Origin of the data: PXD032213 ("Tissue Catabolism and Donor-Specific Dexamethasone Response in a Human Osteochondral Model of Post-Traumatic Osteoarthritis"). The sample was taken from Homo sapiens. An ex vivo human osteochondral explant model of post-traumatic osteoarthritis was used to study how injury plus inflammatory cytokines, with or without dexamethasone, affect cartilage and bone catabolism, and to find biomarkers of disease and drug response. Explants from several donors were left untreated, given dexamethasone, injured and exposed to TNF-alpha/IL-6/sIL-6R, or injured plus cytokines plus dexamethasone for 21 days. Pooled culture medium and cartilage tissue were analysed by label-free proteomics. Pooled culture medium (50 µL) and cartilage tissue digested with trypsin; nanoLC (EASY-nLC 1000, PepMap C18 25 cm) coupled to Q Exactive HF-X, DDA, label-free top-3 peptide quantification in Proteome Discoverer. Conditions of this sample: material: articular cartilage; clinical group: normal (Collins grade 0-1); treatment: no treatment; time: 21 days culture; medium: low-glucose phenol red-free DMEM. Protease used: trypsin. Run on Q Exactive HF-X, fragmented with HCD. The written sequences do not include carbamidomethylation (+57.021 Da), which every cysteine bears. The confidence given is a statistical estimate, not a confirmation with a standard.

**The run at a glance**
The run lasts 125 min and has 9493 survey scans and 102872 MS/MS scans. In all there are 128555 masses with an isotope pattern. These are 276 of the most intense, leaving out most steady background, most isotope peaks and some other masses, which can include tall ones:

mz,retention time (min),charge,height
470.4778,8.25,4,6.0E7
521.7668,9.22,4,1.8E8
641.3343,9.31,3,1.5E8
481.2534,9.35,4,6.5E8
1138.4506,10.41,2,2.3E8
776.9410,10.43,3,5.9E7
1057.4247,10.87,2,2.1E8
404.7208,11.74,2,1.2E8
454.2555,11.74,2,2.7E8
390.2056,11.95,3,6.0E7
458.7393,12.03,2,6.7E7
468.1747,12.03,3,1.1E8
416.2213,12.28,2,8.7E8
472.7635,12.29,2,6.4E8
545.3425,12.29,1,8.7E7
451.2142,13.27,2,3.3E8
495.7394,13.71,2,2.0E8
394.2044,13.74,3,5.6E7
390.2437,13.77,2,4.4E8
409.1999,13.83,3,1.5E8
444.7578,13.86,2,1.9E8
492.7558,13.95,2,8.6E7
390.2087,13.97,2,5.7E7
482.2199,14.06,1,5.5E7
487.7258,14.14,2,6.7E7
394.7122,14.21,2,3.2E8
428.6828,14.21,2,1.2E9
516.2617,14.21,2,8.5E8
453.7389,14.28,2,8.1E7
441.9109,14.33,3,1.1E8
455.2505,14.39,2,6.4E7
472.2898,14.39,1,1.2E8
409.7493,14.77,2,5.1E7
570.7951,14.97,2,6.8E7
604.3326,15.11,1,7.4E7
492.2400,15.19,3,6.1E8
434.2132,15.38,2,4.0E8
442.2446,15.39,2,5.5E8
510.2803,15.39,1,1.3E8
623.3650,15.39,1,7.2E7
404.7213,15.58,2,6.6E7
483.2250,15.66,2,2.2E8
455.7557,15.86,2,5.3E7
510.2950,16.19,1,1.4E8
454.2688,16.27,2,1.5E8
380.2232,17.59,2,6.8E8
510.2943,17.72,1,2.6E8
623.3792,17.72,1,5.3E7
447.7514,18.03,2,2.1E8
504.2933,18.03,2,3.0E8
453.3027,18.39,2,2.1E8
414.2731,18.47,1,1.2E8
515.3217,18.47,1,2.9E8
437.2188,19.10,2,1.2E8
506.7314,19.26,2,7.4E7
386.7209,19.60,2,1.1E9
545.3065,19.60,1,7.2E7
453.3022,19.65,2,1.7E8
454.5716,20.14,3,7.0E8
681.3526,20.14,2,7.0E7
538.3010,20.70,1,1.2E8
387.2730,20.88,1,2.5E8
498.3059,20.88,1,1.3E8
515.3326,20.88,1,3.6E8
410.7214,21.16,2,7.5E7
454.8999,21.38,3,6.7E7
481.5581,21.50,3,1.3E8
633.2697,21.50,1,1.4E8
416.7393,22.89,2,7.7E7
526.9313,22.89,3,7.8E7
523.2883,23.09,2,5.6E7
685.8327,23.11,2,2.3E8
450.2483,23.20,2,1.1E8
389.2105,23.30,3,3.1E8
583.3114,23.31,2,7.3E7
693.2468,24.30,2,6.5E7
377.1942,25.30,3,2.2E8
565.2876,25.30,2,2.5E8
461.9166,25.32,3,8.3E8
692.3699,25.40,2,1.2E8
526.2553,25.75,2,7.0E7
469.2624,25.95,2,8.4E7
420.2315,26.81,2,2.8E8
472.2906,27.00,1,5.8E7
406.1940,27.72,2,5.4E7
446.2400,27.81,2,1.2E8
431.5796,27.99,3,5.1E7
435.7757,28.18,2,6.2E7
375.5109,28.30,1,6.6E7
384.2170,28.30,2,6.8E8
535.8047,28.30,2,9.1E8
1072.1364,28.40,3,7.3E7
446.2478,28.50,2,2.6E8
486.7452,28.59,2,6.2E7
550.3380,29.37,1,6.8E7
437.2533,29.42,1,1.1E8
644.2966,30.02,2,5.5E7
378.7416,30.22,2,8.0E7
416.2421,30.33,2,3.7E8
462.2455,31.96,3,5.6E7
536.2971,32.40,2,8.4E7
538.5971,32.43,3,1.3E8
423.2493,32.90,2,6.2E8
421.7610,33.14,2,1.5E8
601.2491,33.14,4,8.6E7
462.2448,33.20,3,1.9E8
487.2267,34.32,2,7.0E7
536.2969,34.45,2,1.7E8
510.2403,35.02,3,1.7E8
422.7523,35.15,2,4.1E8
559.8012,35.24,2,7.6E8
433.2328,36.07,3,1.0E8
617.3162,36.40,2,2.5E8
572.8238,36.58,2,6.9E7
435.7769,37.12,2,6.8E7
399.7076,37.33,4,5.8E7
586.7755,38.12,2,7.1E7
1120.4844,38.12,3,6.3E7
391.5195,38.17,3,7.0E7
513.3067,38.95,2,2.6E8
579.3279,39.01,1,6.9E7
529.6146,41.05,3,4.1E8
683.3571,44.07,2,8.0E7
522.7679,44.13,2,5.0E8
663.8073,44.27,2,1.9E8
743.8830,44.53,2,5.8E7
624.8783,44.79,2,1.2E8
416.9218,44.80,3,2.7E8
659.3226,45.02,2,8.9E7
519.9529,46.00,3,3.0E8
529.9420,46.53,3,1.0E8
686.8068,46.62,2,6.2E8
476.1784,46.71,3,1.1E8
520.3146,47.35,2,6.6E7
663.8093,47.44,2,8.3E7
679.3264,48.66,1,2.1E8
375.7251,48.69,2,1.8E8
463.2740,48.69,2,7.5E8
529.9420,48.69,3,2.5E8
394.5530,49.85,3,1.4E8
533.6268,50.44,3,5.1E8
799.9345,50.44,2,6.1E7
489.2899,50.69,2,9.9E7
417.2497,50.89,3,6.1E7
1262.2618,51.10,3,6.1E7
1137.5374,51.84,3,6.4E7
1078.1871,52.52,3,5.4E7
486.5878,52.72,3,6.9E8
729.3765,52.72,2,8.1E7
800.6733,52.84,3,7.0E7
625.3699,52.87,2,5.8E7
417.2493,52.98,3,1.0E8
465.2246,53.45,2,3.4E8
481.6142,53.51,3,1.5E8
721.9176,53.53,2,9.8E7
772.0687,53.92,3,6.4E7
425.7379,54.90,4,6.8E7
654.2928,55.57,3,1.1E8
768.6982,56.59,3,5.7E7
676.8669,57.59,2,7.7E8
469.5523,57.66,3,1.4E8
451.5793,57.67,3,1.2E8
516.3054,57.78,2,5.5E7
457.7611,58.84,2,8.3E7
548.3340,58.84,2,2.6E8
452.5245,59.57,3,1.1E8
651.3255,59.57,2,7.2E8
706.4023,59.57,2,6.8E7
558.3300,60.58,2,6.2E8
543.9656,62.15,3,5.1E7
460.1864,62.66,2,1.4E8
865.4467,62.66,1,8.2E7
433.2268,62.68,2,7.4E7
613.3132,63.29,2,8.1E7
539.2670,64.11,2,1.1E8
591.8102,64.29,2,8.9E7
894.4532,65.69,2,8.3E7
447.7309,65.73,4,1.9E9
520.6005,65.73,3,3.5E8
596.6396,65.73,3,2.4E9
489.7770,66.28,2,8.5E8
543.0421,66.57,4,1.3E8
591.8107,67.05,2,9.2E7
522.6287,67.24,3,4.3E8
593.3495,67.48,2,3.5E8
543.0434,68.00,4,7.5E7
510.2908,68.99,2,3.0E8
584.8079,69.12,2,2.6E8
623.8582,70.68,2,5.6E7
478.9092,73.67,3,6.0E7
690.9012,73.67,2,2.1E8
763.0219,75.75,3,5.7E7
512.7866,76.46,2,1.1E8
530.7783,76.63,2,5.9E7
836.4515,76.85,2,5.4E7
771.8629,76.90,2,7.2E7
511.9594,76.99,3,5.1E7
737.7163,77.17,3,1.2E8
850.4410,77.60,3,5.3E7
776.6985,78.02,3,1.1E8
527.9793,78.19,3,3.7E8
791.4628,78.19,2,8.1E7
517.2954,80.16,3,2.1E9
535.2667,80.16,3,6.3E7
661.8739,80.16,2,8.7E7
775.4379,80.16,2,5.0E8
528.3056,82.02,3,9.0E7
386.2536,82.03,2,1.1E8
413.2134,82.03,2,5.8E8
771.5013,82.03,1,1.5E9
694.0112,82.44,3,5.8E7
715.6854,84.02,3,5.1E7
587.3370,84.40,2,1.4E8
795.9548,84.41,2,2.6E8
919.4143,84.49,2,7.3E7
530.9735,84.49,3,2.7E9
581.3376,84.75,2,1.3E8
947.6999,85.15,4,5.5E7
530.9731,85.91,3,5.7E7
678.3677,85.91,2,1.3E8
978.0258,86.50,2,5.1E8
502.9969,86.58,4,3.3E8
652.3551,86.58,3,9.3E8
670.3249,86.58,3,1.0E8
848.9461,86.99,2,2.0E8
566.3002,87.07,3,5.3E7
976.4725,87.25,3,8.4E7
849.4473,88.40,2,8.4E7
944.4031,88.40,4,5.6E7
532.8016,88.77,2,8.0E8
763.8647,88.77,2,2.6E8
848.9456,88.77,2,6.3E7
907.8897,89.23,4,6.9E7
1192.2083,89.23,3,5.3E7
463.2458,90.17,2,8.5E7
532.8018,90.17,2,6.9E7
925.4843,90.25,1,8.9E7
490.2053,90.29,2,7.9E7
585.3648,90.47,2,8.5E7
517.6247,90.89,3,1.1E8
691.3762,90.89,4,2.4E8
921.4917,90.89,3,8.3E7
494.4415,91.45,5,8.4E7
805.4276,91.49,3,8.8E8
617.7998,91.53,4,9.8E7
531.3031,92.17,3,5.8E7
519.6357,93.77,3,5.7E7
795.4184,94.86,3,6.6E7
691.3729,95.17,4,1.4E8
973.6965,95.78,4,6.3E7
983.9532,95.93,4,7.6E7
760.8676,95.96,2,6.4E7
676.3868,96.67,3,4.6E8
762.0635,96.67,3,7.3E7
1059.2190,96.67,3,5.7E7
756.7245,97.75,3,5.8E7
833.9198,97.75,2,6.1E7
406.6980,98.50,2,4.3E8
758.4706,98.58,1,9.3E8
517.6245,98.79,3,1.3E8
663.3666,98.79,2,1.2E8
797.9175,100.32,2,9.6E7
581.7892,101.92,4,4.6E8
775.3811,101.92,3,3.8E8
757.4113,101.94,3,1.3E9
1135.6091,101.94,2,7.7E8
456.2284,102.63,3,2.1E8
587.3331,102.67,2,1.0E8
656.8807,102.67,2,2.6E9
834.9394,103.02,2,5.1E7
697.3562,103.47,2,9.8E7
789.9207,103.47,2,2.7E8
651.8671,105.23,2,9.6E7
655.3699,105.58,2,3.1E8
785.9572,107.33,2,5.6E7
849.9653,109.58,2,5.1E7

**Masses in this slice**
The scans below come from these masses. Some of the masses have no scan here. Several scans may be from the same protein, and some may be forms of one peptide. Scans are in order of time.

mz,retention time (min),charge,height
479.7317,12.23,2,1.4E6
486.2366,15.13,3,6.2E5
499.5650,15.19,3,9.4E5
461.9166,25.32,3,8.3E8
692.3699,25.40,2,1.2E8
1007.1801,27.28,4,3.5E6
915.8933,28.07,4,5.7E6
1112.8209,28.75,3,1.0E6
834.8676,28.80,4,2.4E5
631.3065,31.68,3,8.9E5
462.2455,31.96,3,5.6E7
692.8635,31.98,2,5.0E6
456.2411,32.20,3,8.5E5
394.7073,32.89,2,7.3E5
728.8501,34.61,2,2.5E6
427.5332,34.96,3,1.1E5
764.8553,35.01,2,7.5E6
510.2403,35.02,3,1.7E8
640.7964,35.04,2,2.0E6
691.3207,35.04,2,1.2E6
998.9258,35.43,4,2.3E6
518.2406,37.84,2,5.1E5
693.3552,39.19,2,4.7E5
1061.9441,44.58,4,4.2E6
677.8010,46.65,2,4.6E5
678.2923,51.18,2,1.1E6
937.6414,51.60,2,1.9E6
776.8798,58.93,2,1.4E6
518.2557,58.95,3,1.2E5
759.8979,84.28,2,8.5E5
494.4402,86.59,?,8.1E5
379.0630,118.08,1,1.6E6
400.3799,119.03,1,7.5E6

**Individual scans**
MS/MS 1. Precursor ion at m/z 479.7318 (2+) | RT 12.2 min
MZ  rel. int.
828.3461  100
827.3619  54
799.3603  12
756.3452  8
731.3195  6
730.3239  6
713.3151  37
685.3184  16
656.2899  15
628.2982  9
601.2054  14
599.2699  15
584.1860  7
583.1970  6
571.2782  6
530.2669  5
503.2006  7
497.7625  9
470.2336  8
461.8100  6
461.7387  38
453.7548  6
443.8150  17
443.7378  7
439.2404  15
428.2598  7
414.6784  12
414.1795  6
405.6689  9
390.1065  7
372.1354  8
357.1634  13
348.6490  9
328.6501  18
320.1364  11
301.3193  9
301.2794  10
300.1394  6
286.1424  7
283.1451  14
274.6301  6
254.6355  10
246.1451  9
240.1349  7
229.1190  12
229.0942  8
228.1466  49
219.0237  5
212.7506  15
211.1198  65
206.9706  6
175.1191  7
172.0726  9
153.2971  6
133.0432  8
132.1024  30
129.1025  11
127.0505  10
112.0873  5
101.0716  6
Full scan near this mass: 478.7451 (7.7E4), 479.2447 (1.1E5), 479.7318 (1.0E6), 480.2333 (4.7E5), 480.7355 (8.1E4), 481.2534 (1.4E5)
Hits: {"ARPNCGGNL": "99%"}
Labelled peaks:
mz,ion
112.0873,imm. R-NH3
132.1024,y1
133.0432,imm. C(cam)
172.0726,int GN
211.1198,b2-NH3
228.1466,b2
229.0942,int GGN
229.1190,y2-NH3
246.1451,y2
286.1424,y3-NH3
300.1394,b5^2
320.1364,b6-NH3^2
328.6501,b6^2
348.6490,b7-NH3^2
357.1634,b7^2
372.1354,int PNC
405.6689,b8-NH3^2
414.1795,b8^2
439.2404,b4
503.2006,y5-NH3
571.2782,a5
599.2699,b5
628.2982,a6
656.2899,b6
685.3184,a7
713.3151,b7
731.3195,y7
799.3603,a8
827.3619,b8

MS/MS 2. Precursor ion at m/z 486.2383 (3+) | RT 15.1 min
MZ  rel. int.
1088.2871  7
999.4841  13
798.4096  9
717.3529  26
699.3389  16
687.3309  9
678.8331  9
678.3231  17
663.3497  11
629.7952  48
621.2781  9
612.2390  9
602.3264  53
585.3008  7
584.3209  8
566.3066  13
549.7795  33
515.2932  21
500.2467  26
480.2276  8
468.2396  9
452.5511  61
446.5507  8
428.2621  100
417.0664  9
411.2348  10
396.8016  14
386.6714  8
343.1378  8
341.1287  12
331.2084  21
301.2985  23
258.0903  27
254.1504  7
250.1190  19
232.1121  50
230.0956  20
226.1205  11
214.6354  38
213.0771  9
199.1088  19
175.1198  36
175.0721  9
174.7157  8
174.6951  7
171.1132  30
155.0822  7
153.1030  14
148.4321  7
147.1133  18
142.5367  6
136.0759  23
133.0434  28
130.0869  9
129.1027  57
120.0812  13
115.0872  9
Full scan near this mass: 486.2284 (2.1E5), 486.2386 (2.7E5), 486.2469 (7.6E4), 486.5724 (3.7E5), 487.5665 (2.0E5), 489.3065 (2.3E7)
Hits: {"TPCVGD[Dehydrated]KDSSPGVR": "75%", "TPCVGDKD[Dehydrated]SSPGVR": "10%"}
Labelled peaks under the best match:
mz,ion
133.0434,imm. C(cam)
155.0822,int PG
171.1132,a2
175.0721,int SS
175.1198,y1
199.1088,b2
214.6354,y4^2
226.1205,int D[Dehydrated]K
230.0956,int PC-CO
254.1504,int PGV
258.0903,int PC
331.2084,y3
341.1287,b3-H2O
411.2348,y4-NH3
428.2621,y4
452.5511,y13^3
480.2276,prec-H2O^3
500.2467,y10^2
515.2932,y5
549.7795,y11^2
584.3209,y6-H2O
585.3008,y6-NH3
602.3264,y6
612.2390,b6
621.2781,y12-NH3^2
629.7952,y12^2
678.3231,y13^2
699.3389,y7-H2O
717.3529,y7
999.4841,y10

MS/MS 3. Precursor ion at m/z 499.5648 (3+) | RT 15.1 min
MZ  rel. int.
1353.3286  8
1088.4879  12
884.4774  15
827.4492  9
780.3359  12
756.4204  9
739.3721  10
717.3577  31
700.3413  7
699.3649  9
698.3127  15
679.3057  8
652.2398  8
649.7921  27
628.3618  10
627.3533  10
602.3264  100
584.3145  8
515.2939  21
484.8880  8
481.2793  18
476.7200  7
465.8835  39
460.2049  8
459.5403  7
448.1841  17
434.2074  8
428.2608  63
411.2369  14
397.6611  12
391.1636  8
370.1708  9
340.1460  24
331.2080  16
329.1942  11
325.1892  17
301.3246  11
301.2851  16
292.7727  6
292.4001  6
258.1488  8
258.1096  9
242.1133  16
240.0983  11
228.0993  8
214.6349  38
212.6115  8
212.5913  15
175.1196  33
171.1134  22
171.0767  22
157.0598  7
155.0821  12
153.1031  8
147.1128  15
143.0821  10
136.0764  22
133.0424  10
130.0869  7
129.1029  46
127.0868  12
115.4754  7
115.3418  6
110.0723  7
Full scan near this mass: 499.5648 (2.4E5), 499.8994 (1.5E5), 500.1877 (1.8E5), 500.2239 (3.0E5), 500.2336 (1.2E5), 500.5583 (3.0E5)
Hits: {"TPCVGDKDSSPGVR and a sodium ion in place of a proton (+21.982 Da), position not fixed by the fragments": "90%"}
Labelled peaks:
mz,ion
127.0868,int PG-CO
133.0424,imm. C(cam)
155.0821,int PG
171.1134,a2
175.1196,y1
214.6349,y4^2
242.1133,int SPG
258.1488,y5^2
331.2080,y3
411.2369,y4-NH3
428.2608,y4
448.1841,b8^2
465.8835,y13^3
515.2939,y5
584.3145,y6-H2O
602.3264,y6
649.7921,y12^2
652.2398,b6
698.3127,y13^2
717.3577,y7
780.3359,b7
827.4492,y8-H2O

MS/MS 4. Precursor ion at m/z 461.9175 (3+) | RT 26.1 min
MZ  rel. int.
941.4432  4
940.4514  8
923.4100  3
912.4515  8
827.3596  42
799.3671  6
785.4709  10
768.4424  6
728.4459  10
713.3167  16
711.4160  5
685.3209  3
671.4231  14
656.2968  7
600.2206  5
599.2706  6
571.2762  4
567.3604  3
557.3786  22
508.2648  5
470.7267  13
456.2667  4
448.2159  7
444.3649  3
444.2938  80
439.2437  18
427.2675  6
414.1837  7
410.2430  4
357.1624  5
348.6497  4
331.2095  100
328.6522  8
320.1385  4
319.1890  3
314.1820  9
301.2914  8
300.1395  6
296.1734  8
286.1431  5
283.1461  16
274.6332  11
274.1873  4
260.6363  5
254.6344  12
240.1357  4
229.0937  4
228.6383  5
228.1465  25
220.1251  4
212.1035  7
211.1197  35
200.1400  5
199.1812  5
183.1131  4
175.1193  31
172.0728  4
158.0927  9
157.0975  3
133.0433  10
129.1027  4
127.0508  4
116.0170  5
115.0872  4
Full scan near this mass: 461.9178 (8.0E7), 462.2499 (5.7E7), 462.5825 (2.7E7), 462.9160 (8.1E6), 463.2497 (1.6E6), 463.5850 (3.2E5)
Against scan 1, this peptide measures about 425.28 Da heavier. The peaks in common include that scan's b5, b5^2, b6, b6^2, b7, b7^2, b8 and b8^2. Moved by the same mass: that scan's y1 to 557.3786 (y5 here), y2 to 671.4231 (y6 here).
Hits: {"ARPNCGGNLLGVR": "99%"}
Labelled peaks:
mz,ion
129.1027,int GV-CO
133.0433,imm. C(cam)
157.0975,int GV
158.0927,y1-NH3
172.0728,int GN
175.1193,y1
211.1197,b2-NH3
212.1035,int PN
220.1251,b4^2
228.1465,b2
229.0937,int GGN
274.1873,y2
300.1395,b5^2
314.1820,y3-NH3
320.1385,b6-NH3^2
328.6522,b6^2
331.2095,y3
348.6497,b7-NH3^2
357.1624,b7^2
414.1837,b8^2
427.2675,y4-NH3
439.2437,b4
444.2938,y4
470.7267,b9^2
557.3786,y5
571.2762,a5
599.2706,b5
600.2206,int PNCGGN
656.2968,b6
671.4231,y6
685.3209,a7
711.4160,y7-NH3
713.3167,b7
728.4459,y7
768.4424,y8-NH3
785.4709,y8
799.3671,a8
827.3596,b8
912.4515,a9
923.4100,b9-NH3
940.4514,b9

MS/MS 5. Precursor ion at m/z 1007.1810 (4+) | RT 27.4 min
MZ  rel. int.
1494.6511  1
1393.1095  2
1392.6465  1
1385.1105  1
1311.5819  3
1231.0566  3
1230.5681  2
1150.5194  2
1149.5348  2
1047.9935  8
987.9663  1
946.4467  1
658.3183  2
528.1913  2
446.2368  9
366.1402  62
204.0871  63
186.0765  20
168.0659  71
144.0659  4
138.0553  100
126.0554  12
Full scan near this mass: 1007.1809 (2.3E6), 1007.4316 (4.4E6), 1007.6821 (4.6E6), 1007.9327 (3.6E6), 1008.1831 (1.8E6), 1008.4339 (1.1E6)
Hits: unassigned

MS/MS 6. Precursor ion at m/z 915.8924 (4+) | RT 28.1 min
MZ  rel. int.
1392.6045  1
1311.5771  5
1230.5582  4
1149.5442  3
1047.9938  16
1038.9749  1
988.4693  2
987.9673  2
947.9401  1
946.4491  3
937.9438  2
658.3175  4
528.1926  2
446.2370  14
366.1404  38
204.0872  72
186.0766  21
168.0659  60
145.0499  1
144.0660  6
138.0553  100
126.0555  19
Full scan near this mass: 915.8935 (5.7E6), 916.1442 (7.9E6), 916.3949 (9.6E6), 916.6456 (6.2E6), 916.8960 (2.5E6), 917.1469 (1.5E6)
Hits: no peptide assigned

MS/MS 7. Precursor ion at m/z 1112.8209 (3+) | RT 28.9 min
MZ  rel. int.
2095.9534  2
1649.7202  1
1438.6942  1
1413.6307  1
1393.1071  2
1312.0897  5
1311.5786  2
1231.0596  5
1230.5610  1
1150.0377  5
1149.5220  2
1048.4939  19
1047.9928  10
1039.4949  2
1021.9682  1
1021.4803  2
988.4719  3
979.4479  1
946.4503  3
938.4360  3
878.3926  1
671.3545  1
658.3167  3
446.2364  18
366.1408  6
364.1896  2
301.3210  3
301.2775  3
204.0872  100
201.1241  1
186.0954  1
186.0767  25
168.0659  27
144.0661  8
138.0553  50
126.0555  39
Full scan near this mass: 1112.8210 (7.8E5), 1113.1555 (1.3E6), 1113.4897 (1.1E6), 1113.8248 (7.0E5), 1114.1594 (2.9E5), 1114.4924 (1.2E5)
Hits: {"TVYVHANQTGYPDPSSR with an N-glycan of about 1445 Da, composition not settled": "90%"}
Labelled peaks:
mz,ion
138.0553,ox HexNAc fragment
144.0661,ox HexNAc fragment
168.0659,ox HexNAc-2H2O
186.0767,ox HexNAc-H2O
201.1241,b2
204.0872,ox HexNAc
364.1896,b3
366.1408,ox HexHexNAc
446.2364,y4
658.3167,y6
671.3545,b6
878.3926,y8
946.4503,Y0^2
979.4479,y9
1047.9928,Y1^2
1048.4939,Y1^2 iso1
1149.5220,Y2^2
1230.5610,Y3^2
1311.5786,Y4^2
1312.0897,Y4^2 iso1

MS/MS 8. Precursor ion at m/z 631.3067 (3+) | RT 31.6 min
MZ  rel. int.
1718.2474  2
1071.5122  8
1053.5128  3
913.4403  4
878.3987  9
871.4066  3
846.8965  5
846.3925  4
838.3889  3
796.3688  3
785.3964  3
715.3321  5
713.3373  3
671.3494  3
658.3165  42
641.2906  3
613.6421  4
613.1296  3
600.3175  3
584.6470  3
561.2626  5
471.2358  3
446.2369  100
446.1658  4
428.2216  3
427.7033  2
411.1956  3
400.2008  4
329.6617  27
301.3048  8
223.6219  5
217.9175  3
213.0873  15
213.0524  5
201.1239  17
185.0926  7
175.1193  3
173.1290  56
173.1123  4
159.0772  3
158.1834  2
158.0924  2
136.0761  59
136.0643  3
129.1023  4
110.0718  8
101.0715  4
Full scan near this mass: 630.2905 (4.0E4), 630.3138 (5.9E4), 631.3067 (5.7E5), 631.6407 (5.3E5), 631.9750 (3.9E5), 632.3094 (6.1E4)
Hits: {"TVYVHANQTGYPDPSSR": "99%"}
Labelled peaks:
mz,ion
101.0715,imm. Q
110.0718,imm. H
136.0761,imm. Y
158.0924,y1-NH3
159.0772,int TG
173.1290,a2
175.1193,y1
185.0926,int PS
201.1239,b2
213.0873,int PD
223.6219,y4^2
329.6617,y6^2
400.2008,int YVH
411.1956,y7^2
428.2216,y4-H2O
446.2369,y4
471.2358,int YVHA
561.2626,y5
600.3175,b5
641.2906,y6-NH3
658.3165,y6
671.3494,b6
715.3321,y13^2
785.3964,b7
846.3925,y15^2
846.8965,y15^2 iso1
878.3987,y8
1053.5128,b10-H2O
1071.5122,b10

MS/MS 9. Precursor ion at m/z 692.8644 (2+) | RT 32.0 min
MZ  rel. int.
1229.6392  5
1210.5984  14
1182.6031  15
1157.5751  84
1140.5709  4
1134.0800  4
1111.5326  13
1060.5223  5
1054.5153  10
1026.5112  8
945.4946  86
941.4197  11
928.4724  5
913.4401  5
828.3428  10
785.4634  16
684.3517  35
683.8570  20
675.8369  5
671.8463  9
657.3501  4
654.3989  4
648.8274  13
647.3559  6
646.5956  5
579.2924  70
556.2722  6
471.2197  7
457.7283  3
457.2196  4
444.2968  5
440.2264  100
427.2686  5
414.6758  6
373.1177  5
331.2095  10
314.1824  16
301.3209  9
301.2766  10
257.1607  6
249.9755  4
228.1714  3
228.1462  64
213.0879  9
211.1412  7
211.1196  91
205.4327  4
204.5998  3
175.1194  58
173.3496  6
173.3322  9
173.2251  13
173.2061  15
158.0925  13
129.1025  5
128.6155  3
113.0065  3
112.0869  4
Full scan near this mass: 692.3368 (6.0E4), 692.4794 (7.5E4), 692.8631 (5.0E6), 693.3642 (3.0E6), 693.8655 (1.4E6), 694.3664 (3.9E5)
Compared with scan 4, the neutral mass is about 0.98 Da heavier. The peaks in common include that scan's b2, y1, y3, y4 and y8. Shifted by that mass, divided by the ion's charge: scan 4's b4 to 440.2264, b8 to 828.3428, b8^2 to 414.6758, b9 to 941.4197, b9^2 to 471.2197.
Hits: {"ARPN[Deamidated]CGGNLLGVR": "99%"}
Labelled peaks:
mz,ion
112.0869,imm. R-NH3
158.0925,y1-NH3
175.1194,y1
211.1196,b2-NH3
213.0879,int PN[Deamidated]
228.1462,b2
257.1607,y2-NH3
314.1824,y3-NH3
331.2095,y3
373.1177,int PN[Deamidated]C
414.6758,b8^2
427.2686,y4-NH3
440.2264,b4
444.2968,y4
471.2197,b9^2
556.2722,b11^2
579.2924,y11^2
648.8274,y12-NH3^2
654.3989,y6-NH3
683.8570,prec-H2O^2
684.3517,prec-NH3^2
785.4634,y8
828.3428,b8
928.4724,y9-NH3
941.4197,b9
945.4946,y9
1026.5112,a10
1054.5153,b10
1060.5223,y10
1111.5326,b11
1157.5751,y11
1182.6031,a12
1210.5984,b12

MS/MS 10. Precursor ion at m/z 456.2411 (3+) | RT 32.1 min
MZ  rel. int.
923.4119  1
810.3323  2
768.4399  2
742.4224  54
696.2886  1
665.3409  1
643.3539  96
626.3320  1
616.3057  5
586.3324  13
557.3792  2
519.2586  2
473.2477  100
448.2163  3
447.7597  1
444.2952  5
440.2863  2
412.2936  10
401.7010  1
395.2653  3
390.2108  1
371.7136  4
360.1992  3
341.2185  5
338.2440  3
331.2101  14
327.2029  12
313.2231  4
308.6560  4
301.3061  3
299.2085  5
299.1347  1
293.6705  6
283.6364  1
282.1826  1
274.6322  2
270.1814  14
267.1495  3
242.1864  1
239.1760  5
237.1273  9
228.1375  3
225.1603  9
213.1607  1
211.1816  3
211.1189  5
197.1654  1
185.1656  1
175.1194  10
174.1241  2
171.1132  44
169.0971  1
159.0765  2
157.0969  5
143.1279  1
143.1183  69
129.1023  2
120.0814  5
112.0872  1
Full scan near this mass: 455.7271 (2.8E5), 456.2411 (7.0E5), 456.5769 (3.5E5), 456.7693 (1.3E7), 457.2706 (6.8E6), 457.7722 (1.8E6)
Compared with scan 4, this peptide measures about 17.03 Da lighter. Shared peaks include scan 4's y1, y3, y4 and y5. Moved by the same mass: that scan's b7 to 696.2886, b8 to 810.3323, b9 to 923.4119.
Hits: {"ARPN[Ammonia-loss]CGGNLLGVR": "55%", "ARPNCGGN[Ammonia-loss]LLGVR": "10%", "something else": "35%"}
Labelled peaks under the best match:
mz,ion
112.0872,imm. R-NH3
175.1194,y1
211.1189,b2-NH3
270.1814,int LGV
331.2101,y3
341.2185,int NLL
444.2952,y4
473.2477,y9^2
557.3792,y5
696.2886,b7
768.4399,y8-NH3
810.3323,b8
923.4119,b9

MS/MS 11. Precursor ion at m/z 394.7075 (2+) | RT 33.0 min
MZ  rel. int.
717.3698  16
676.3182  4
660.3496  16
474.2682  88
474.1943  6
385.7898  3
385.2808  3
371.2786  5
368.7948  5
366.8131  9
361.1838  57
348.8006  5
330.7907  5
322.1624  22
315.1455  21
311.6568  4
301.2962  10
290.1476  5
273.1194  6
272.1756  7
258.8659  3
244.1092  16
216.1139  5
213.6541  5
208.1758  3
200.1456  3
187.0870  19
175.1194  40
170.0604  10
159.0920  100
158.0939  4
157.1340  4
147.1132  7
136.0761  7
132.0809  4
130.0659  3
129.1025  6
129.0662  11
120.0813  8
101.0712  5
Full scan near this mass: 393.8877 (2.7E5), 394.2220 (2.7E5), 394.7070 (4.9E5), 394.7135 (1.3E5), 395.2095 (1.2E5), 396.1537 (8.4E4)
Hits: {"AGWLADR": "99%"}
Labelled peaks:
mz,ion
101.0712,a2
129.0662,b2
158.0939,y1-NH3
159.0920,imm. W
175.1194,y1
216.1139,int GW-CO
244.1092,int GW
273.1194,y2-NH3
290.1476,y2
315.1455,b3
322.1624,y5-NH3^2
361.1838,y3
474.2682,y4
660.3496,y5
717.3698,y6

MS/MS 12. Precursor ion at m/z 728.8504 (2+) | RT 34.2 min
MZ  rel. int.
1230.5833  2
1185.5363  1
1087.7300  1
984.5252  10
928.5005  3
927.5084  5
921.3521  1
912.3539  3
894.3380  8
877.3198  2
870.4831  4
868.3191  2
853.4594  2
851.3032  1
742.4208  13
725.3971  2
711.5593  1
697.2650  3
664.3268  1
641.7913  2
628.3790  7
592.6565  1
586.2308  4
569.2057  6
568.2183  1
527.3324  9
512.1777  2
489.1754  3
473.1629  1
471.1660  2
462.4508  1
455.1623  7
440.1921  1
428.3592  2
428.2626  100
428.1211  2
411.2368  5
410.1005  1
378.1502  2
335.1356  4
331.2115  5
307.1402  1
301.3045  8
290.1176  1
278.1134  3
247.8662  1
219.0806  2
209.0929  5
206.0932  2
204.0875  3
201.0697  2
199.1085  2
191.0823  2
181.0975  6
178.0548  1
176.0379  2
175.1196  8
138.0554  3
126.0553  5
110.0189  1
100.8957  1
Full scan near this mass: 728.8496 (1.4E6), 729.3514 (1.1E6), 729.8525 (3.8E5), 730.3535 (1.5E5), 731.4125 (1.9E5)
Hits: unknown

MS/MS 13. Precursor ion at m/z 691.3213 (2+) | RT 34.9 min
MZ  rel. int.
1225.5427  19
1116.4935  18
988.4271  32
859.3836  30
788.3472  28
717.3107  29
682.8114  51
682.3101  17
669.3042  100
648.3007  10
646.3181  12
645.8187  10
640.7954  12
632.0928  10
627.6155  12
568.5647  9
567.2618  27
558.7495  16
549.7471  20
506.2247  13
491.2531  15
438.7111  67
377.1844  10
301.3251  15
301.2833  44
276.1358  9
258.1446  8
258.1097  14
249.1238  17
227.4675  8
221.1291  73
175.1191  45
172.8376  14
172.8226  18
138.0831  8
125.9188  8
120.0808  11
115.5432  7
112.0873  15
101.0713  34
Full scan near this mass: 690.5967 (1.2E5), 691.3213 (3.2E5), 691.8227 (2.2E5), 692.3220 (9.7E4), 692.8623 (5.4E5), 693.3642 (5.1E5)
Hits: {"TFQEAANECRR": "99%"}
Labelled peaks:
mz,ion
101.0713,imm. Q
112.0873,imm. R-NH3
120.0808,imm. F
175.1191,y1
221.1291,a2
249.1238,b2
258.1097,int QE
276.1358,int FQ
377.1844,b3
438.7111,y7^2
491.2531,y3
506.2247,b4
558.7495,y9-NH3^2
567.2618,y9^2
640.7954,y10^2
648.3007,b6
682.3101,prec-H2O^2
682.8114,prec-NH3^2
717.3107,y5-NH3
788.3472,y6-NH3
859.3836,y7-NH3
988.4271,y8-NH3
1116.4935,y9-NH3

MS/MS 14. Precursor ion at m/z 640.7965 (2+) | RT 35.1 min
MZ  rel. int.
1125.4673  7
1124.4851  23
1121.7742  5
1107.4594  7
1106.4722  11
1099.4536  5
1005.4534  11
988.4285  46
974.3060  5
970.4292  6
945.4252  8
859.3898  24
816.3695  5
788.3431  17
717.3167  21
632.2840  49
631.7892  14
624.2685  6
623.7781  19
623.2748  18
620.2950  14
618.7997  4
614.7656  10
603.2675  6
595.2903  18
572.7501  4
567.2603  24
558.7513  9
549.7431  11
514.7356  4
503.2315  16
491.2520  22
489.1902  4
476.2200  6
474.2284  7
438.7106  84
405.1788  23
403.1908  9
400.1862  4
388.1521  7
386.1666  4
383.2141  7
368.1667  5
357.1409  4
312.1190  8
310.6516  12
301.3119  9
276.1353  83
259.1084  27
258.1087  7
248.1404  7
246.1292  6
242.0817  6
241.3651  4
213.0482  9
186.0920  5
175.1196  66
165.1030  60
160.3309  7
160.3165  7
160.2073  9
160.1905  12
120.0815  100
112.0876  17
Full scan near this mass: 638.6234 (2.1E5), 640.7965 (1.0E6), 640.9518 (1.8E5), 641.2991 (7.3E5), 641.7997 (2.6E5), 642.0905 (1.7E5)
Compared with scan 13, this peptide measures about 101.05 Da lighter. The two peak together, so the shorter may have broken off the longer in the ion source. The peaks in common include that scan's y1, y3, y7^2 and y9^2. Shifted by that mass: that scan's b3 to 276.1353 (b2 here), b4 to 405.1788 (b3 here).
Hits: {"FQEAANECRR": "99%"}
Labelled peaks:
mz,ion
112.0876,imm. R-NH3
120.0815,imm. F
175.1196,y1
248.1404,a2
258.1087,int QE
259.1084,b2-NH3
276.1353,b2
386.1666,int EAAN
388.1521,b3-NH3
400.1862,int QEAA
403.1908,y6^2
405.1788,b3
438.7106,y7^2
474.2284,y3-NH3
476.2200,b4
491.2520,y3
503.2315,y8^2
558.7513,y9-NH3^2
567.2603,y9^2
603.2675,y4-NH3
620.2950,y4
631.7892,prec-H2O^2
632.2840,prec-NH3^2
717.3167,y5-NH3
788.3431,y6-NH3
859.3898,y7-NH3
988.4285,y8-NH3
1005.4534,y8
1106.4722,b9

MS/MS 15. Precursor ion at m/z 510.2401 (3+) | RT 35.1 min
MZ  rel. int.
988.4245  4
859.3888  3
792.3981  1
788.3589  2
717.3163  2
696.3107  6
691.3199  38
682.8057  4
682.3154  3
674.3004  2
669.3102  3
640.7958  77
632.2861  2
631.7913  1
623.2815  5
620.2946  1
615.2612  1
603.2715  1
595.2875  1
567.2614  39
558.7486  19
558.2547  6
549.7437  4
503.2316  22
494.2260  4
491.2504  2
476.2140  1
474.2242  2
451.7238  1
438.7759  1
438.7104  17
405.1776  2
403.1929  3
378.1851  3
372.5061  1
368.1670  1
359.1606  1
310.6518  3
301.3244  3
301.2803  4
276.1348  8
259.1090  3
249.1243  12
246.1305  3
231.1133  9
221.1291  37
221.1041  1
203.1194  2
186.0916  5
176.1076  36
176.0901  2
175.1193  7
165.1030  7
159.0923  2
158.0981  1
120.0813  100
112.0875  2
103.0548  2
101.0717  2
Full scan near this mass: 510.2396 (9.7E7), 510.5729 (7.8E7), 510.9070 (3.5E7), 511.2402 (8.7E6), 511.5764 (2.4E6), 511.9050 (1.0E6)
Relative to scan 13, this peptide measures about 147.07 Da heavier. The two peak together, so the shorter may have broken off the longer in the ion source. Shared peaks include that scan's y1, y3, y7^2, y9^2 and y10^2.
Hits: {"FTFQEAANECRR": "99%"}
Labelled peaks:
mz,ion
101.0717,imm. Q
112.0875,imm. R-NH3
120.0813,imm. F
175.1193,y1
221.1291,a2
231.1133,b2-H2O
246.1305,y3^2
249.1243,b2
276.1348,int FQ
310.6518,y4^2
359.1606,y5-NH3^2
378.1851,b3-H2O
403.1929,y6^2
405.1776,int FQE
438.7104,y7^2
474.2242,y3-NH3
476.2140,int FQEA
491.2504,y3
494.2260,y8-H2O^2
503.2316,y8^2
558.2547,y9-H2O^2
558.7486,y9-NH3^2
567.2614,y9^2
603.2715,y4-NH3
620.2946,y4
631.7913,y10-H2O^2
632.2861,y10-NH3^2
640.7958,y10^2
682.3154,y11-H2O^2
682.8057,y11-NH3^2
691.3199,y11^2
717.3163,y5-NH3
859.3888,y7-NH3
988.4245,y8-NH3

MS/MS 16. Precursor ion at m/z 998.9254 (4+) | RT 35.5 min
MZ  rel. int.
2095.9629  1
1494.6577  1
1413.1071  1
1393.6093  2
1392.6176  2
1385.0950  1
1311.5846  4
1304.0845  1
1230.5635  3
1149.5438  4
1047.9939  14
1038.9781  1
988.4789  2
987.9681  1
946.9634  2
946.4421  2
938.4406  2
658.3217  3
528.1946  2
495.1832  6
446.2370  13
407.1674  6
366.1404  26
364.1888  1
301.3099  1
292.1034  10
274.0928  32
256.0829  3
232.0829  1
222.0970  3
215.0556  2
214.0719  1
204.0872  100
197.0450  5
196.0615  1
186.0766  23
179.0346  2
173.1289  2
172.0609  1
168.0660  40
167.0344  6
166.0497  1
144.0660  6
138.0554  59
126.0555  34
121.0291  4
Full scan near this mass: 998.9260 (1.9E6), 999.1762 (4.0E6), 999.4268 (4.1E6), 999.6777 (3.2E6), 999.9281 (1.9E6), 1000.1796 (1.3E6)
Hits: not identified

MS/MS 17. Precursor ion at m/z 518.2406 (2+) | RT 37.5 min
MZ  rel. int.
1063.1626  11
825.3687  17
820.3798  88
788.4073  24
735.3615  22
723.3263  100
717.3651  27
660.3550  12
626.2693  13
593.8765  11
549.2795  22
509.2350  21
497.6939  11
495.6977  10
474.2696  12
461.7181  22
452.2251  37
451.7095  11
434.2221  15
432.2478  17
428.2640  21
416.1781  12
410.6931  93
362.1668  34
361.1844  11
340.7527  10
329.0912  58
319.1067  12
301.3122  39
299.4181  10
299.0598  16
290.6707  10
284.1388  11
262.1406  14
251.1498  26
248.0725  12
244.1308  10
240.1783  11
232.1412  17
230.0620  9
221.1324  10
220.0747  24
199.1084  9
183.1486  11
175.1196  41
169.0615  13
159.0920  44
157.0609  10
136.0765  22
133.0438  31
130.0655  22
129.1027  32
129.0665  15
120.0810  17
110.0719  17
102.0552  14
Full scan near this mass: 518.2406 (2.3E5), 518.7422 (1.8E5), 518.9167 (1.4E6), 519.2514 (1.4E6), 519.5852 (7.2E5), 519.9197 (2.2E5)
Against scan 11, this peptide measures about 247.07 Da heavier. Recurring here: scan 11's y1, y3, y4, y5 and y6.
Hits: {"CSAGWLADR": "99%"}
Labelled peaks:
mz,ion
133.0438,a1
159.0920,imm. W
175.1196,y1
220.0747,a2
230.0620,b2-H2O
248.0725,b2
319.1067,b3
361.1844,y3
474.2696,y4
509.2350,prec-H2O^2
660.3550,y5
717.3651,y6
788.4073,y7

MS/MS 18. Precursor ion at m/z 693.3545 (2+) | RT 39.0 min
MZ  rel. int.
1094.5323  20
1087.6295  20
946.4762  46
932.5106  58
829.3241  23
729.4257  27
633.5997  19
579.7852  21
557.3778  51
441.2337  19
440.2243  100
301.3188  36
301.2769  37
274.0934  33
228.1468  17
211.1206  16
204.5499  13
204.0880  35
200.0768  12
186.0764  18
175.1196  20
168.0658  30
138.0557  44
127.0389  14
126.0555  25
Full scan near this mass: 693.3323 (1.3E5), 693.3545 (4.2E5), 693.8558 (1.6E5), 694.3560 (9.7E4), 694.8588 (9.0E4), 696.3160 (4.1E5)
Compared with scan 9, the neutral mass is about 0.98 Da heavier. The peaks in common include that scan's b2, b4 and y1. Moved by the same mass, divided by the ion's charge: scan 9's b8 to 829.3241, y9 to 946.4762, y11^2 to 579.7852.
Hits: {"ARPN[Deamidated]CGGN[Deamidated]LLGVR": "80%", "something else": "20%"}
Labelled peaks:
mz,ion
175.1196,y1
211.1206,b2-NH3
228.1468,b2
440.2243,b4
557.3778,y5
579.7852,y11^2
729.4257,y7
829.3241,b8
946.4762,y9

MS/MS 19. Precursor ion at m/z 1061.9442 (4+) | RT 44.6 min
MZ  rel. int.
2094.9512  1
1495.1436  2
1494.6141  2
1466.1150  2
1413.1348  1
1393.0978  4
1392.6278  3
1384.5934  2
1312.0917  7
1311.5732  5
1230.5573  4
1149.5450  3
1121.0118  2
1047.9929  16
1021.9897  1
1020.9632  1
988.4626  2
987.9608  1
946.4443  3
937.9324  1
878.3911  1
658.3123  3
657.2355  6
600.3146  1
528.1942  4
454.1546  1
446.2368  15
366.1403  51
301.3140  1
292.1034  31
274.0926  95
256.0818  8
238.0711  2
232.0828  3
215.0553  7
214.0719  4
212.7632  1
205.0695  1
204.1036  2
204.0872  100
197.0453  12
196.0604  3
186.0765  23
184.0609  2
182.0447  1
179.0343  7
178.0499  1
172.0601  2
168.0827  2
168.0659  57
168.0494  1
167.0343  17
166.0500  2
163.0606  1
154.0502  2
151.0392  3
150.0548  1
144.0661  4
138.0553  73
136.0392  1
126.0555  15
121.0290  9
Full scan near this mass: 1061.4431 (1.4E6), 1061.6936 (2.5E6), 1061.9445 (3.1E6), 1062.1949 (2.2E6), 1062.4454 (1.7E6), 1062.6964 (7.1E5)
Hits: {"TVYVHAN[Glycan:HexNAc4Hex5Fuc1NeuAc2]QTGYPDPSSR with an M+2 precursor": "90%"}
Labelled peaks:
mz,ion
138.0553,ox HexNAc fragment
144.0661,ox HexNAc fragment
168.0659,ox HexNAc-2H2O
186.0765,ox HexNAc-H2O
204.0872,ox HexNAc
274.0926,ox NeuAc-H2O
292.1034,ox NeuAc
366.1403,ox HexHexNAc
446.2368,y4
528.1942,ox Hex2HexNAc
600.3146,b5
657.2355,ox HexHexNAcNeuAc
658.3123,y6
878.3911,y8
946.4443,Y0^2
1047.9929,Y1^2
1121.0118,Y1+Fuc^2
1149.5450,Y2^2
1230.5573,Y3^2
1311.5732,Y4^2
1392.6278,Y5^2
2094.9512,Y1

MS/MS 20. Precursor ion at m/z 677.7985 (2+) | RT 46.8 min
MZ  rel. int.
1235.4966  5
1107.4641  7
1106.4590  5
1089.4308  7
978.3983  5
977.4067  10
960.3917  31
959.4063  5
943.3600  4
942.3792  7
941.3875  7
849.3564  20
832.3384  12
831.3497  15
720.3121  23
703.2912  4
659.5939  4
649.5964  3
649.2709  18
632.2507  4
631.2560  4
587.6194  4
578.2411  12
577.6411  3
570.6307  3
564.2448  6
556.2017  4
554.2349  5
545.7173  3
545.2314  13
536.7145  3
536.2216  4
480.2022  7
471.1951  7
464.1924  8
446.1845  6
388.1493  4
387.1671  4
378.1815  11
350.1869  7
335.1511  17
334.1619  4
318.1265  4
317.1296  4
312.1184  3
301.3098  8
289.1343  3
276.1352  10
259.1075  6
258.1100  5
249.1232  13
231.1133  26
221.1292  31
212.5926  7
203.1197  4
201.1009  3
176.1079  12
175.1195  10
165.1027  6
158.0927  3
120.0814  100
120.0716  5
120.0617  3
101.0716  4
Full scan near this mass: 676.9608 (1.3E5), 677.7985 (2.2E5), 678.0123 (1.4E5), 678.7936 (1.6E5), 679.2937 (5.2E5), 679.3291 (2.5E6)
Hits: no confident match

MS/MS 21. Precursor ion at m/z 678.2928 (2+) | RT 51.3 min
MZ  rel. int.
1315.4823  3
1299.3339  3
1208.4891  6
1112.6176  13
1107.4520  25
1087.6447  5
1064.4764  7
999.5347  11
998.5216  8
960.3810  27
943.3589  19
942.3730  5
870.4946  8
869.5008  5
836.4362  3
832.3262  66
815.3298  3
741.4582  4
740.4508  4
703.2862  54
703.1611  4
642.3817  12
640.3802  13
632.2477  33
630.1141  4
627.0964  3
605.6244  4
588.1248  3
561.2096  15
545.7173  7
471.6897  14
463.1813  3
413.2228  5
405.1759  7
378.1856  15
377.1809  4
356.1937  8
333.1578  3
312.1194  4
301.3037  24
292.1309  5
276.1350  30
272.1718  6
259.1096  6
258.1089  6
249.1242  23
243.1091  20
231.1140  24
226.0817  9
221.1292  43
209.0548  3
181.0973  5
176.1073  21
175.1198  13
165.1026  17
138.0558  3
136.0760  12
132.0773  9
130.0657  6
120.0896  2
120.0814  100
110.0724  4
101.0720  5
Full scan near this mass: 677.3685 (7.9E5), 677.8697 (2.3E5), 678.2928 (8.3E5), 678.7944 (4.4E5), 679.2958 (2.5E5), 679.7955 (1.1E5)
Hits: {"FTFQEAAN[Ammonia-loss]ECR": "75%", "something else": "25%"}
Labelled peaks:
mz,ion
101.0720,imm. Q
120.0814,imm. F
175.1198,y1
221.1292,a2
231.1140,b2-H2O
249.1242,b2
258.1089,int QE
276.1350,int FQ
377.1809,int TFQ
378.1856,b3-H2O
405.1759,int FQE
471.6897,y8-H2O^2
545.7173,y9-NH3^2
561.2096,y4
632.2477,y5
703.2862,y6
832.3262,y7
942.3730,y8-H2O
943.3589,y8-NH3
960.3810,y8
1107.4520,y9
1208.4891,y10

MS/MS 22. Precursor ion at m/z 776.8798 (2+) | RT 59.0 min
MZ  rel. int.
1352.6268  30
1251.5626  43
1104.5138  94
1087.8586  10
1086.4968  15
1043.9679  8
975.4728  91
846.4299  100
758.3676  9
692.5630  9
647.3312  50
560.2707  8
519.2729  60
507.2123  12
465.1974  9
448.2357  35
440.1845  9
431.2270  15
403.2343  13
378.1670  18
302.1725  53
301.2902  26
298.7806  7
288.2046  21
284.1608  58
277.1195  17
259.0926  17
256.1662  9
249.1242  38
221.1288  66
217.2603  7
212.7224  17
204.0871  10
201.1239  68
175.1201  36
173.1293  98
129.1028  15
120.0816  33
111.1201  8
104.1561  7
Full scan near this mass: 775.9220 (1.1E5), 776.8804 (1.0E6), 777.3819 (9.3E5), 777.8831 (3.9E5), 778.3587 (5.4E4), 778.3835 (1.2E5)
Hits: {"SLTFEEAQQACLR": "99%"}
Labelled peaks:
mz,ion
120.0816,imm. F
173.1293,a2
175.1201,y1
201.1239,b2
221.1288,int TF-CO
249.1242,int TF
259.0926,int EE
277.1195,int FE
284.1608,b3-H2O
288.2046,y2
302.1725,b3
378.1670,int TFE
431.2270,b4-H2O
448.2357,y3
507.2123,int TFEE
519.2729,y4
560.2707,b5-H2O
647.3312,y5
758.3676,y6-NH3
846.4299,y7
975.4728,y8
1086.4968,y9-H2O
1104.5138,y9
1352.6268,y11

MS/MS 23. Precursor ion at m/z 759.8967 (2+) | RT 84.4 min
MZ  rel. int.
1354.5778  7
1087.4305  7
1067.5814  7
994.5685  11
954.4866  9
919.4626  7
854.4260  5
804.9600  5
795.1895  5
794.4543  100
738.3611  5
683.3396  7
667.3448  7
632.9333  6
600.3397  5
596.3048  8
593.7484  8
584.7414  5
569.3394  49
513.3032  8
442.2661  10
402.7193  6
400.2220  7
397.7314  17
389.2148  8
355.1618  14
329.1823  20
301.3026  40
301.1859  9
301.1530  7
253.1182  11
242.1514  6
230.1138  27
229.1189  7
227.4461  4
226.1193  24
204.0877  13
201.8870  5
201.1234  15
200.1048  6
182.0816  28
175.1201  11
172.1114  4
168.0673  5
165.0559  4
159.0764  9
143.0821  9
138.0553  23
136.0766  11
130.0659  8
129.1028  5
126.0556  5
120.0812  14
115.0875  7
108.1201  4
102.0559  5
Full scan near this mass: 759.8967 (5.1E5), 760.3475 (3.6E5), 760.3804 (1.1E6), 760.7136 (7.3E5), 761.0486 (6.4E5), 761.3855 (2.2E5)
Hits: {"TGAVIASPEQLQAAY": "99%"}
Labelled peaks:
mz,ion
102.0559,imm. E
136.0766,imm. Y
159.0764,b2
182.0816,y1
230.1138,b3
253.1182,y2
301.1859,a4
329.1823,b4
355.1618,int PEQ
442.2661,b5
513.3032,b6
596.3048,int PEQLQ
600.3397,b7
667.3448,int PEQLQA
954.4866,b10
1067.5814,b11

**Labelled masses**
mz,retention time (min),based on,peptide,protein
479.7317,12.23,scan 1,ARPNCGGNL,ACAN
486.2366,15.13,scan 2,TPCVGD[Dehydrated]KDSSPGVR (site uncertain),ACAN
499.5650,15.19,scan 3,TPCVGDKDSSPGVR + a sodium ion in place of a proton (+21.982 Da) (site open),ACAN
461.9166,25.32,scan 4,ARPNCGGNLLGVR,ACAN
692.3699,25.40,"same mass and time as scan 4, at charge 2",ARPNCGGNLLGVR,ACAN
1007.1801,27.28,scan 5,unassigned,-
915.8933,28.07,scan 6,unassigned,-
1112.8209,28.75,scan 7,"TVYVHANQTGYPDPSSR with an N-glycan of about 1445 Da, composition not settled",ACAN
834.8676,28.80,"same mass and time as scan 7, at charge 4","TVYVHANQTGYPDPSSR, glycosylated (about 1445 Da of glycan, composition uncertain)",ACAN
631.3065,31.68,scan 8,TVYVHANQTGYPDPSSR,ACAN
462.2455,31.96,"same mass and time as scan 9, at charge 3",ARPN[Deamidated]CGGNLLGVR,ACAN
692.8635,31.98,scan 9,ARPN[Deamidated]CGGNLLGVR,ACAN
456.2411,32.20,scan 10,ARPN[Ammonia-loss]CGGNLLGVR (uncertain),"ACAN, if the peptide is right"
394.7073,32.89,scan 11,AGWLADR,ACAN
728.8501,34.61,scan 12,unassigned,-
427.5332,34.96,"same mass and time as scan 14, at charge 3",FQEAANECRR,ACAN
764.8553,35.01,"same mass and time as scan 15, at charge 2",FTFQEAANECRR,ACAN
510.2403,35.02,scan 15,FTFQEAANECRR,ACAN
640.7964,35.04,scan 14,FQEAANECRR,ACAN
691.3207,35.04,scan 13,TFQEAANECRR,ACAN
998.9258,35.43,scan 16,unassigned,-
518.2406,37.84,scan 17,CSAGWLADR,ACAN
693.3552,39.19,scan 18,ARPN[Deamidated]CGGN[Deamidated]LLGVR (uncertain),"ACAN, if the peptide is right"
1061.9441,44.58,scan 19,TVYVHAN[Glycan:HexNAc4Hex5Fuc1NeuAc2]QTGYPDPSSR with an M+2 precursor,ACAN
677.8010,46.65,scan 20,unassigned,-
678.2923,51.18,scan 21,FTFQEAAN[Ammonia-loss]ECR (uncertain),"ACAN, if the peptide is right"
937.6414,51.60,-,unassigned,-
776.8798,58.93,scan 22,SLTFEEAQQACLR,ACAN
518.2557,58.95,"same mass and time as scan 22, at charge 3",SLTFEEAQQACLR,ACAN
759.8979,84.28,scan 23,TGAVIASPEQLQAAY,ACAN
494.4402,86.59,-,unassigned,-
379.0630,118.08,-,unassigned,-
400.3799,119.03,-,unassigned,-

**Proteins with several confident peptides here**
- Scans 1, 2, 3, 4, 7, 8, 9, 11, 13, 14, 15, 17, 19, 22 and 23: 11 peptides of Aggrecan core protein (ACAN, P16112). These scans cover residues 264-275, 297-305, 314-343, 490-517 and 543-556 of its 2530 residues. Scans 10, 18 and 21 may belong here too.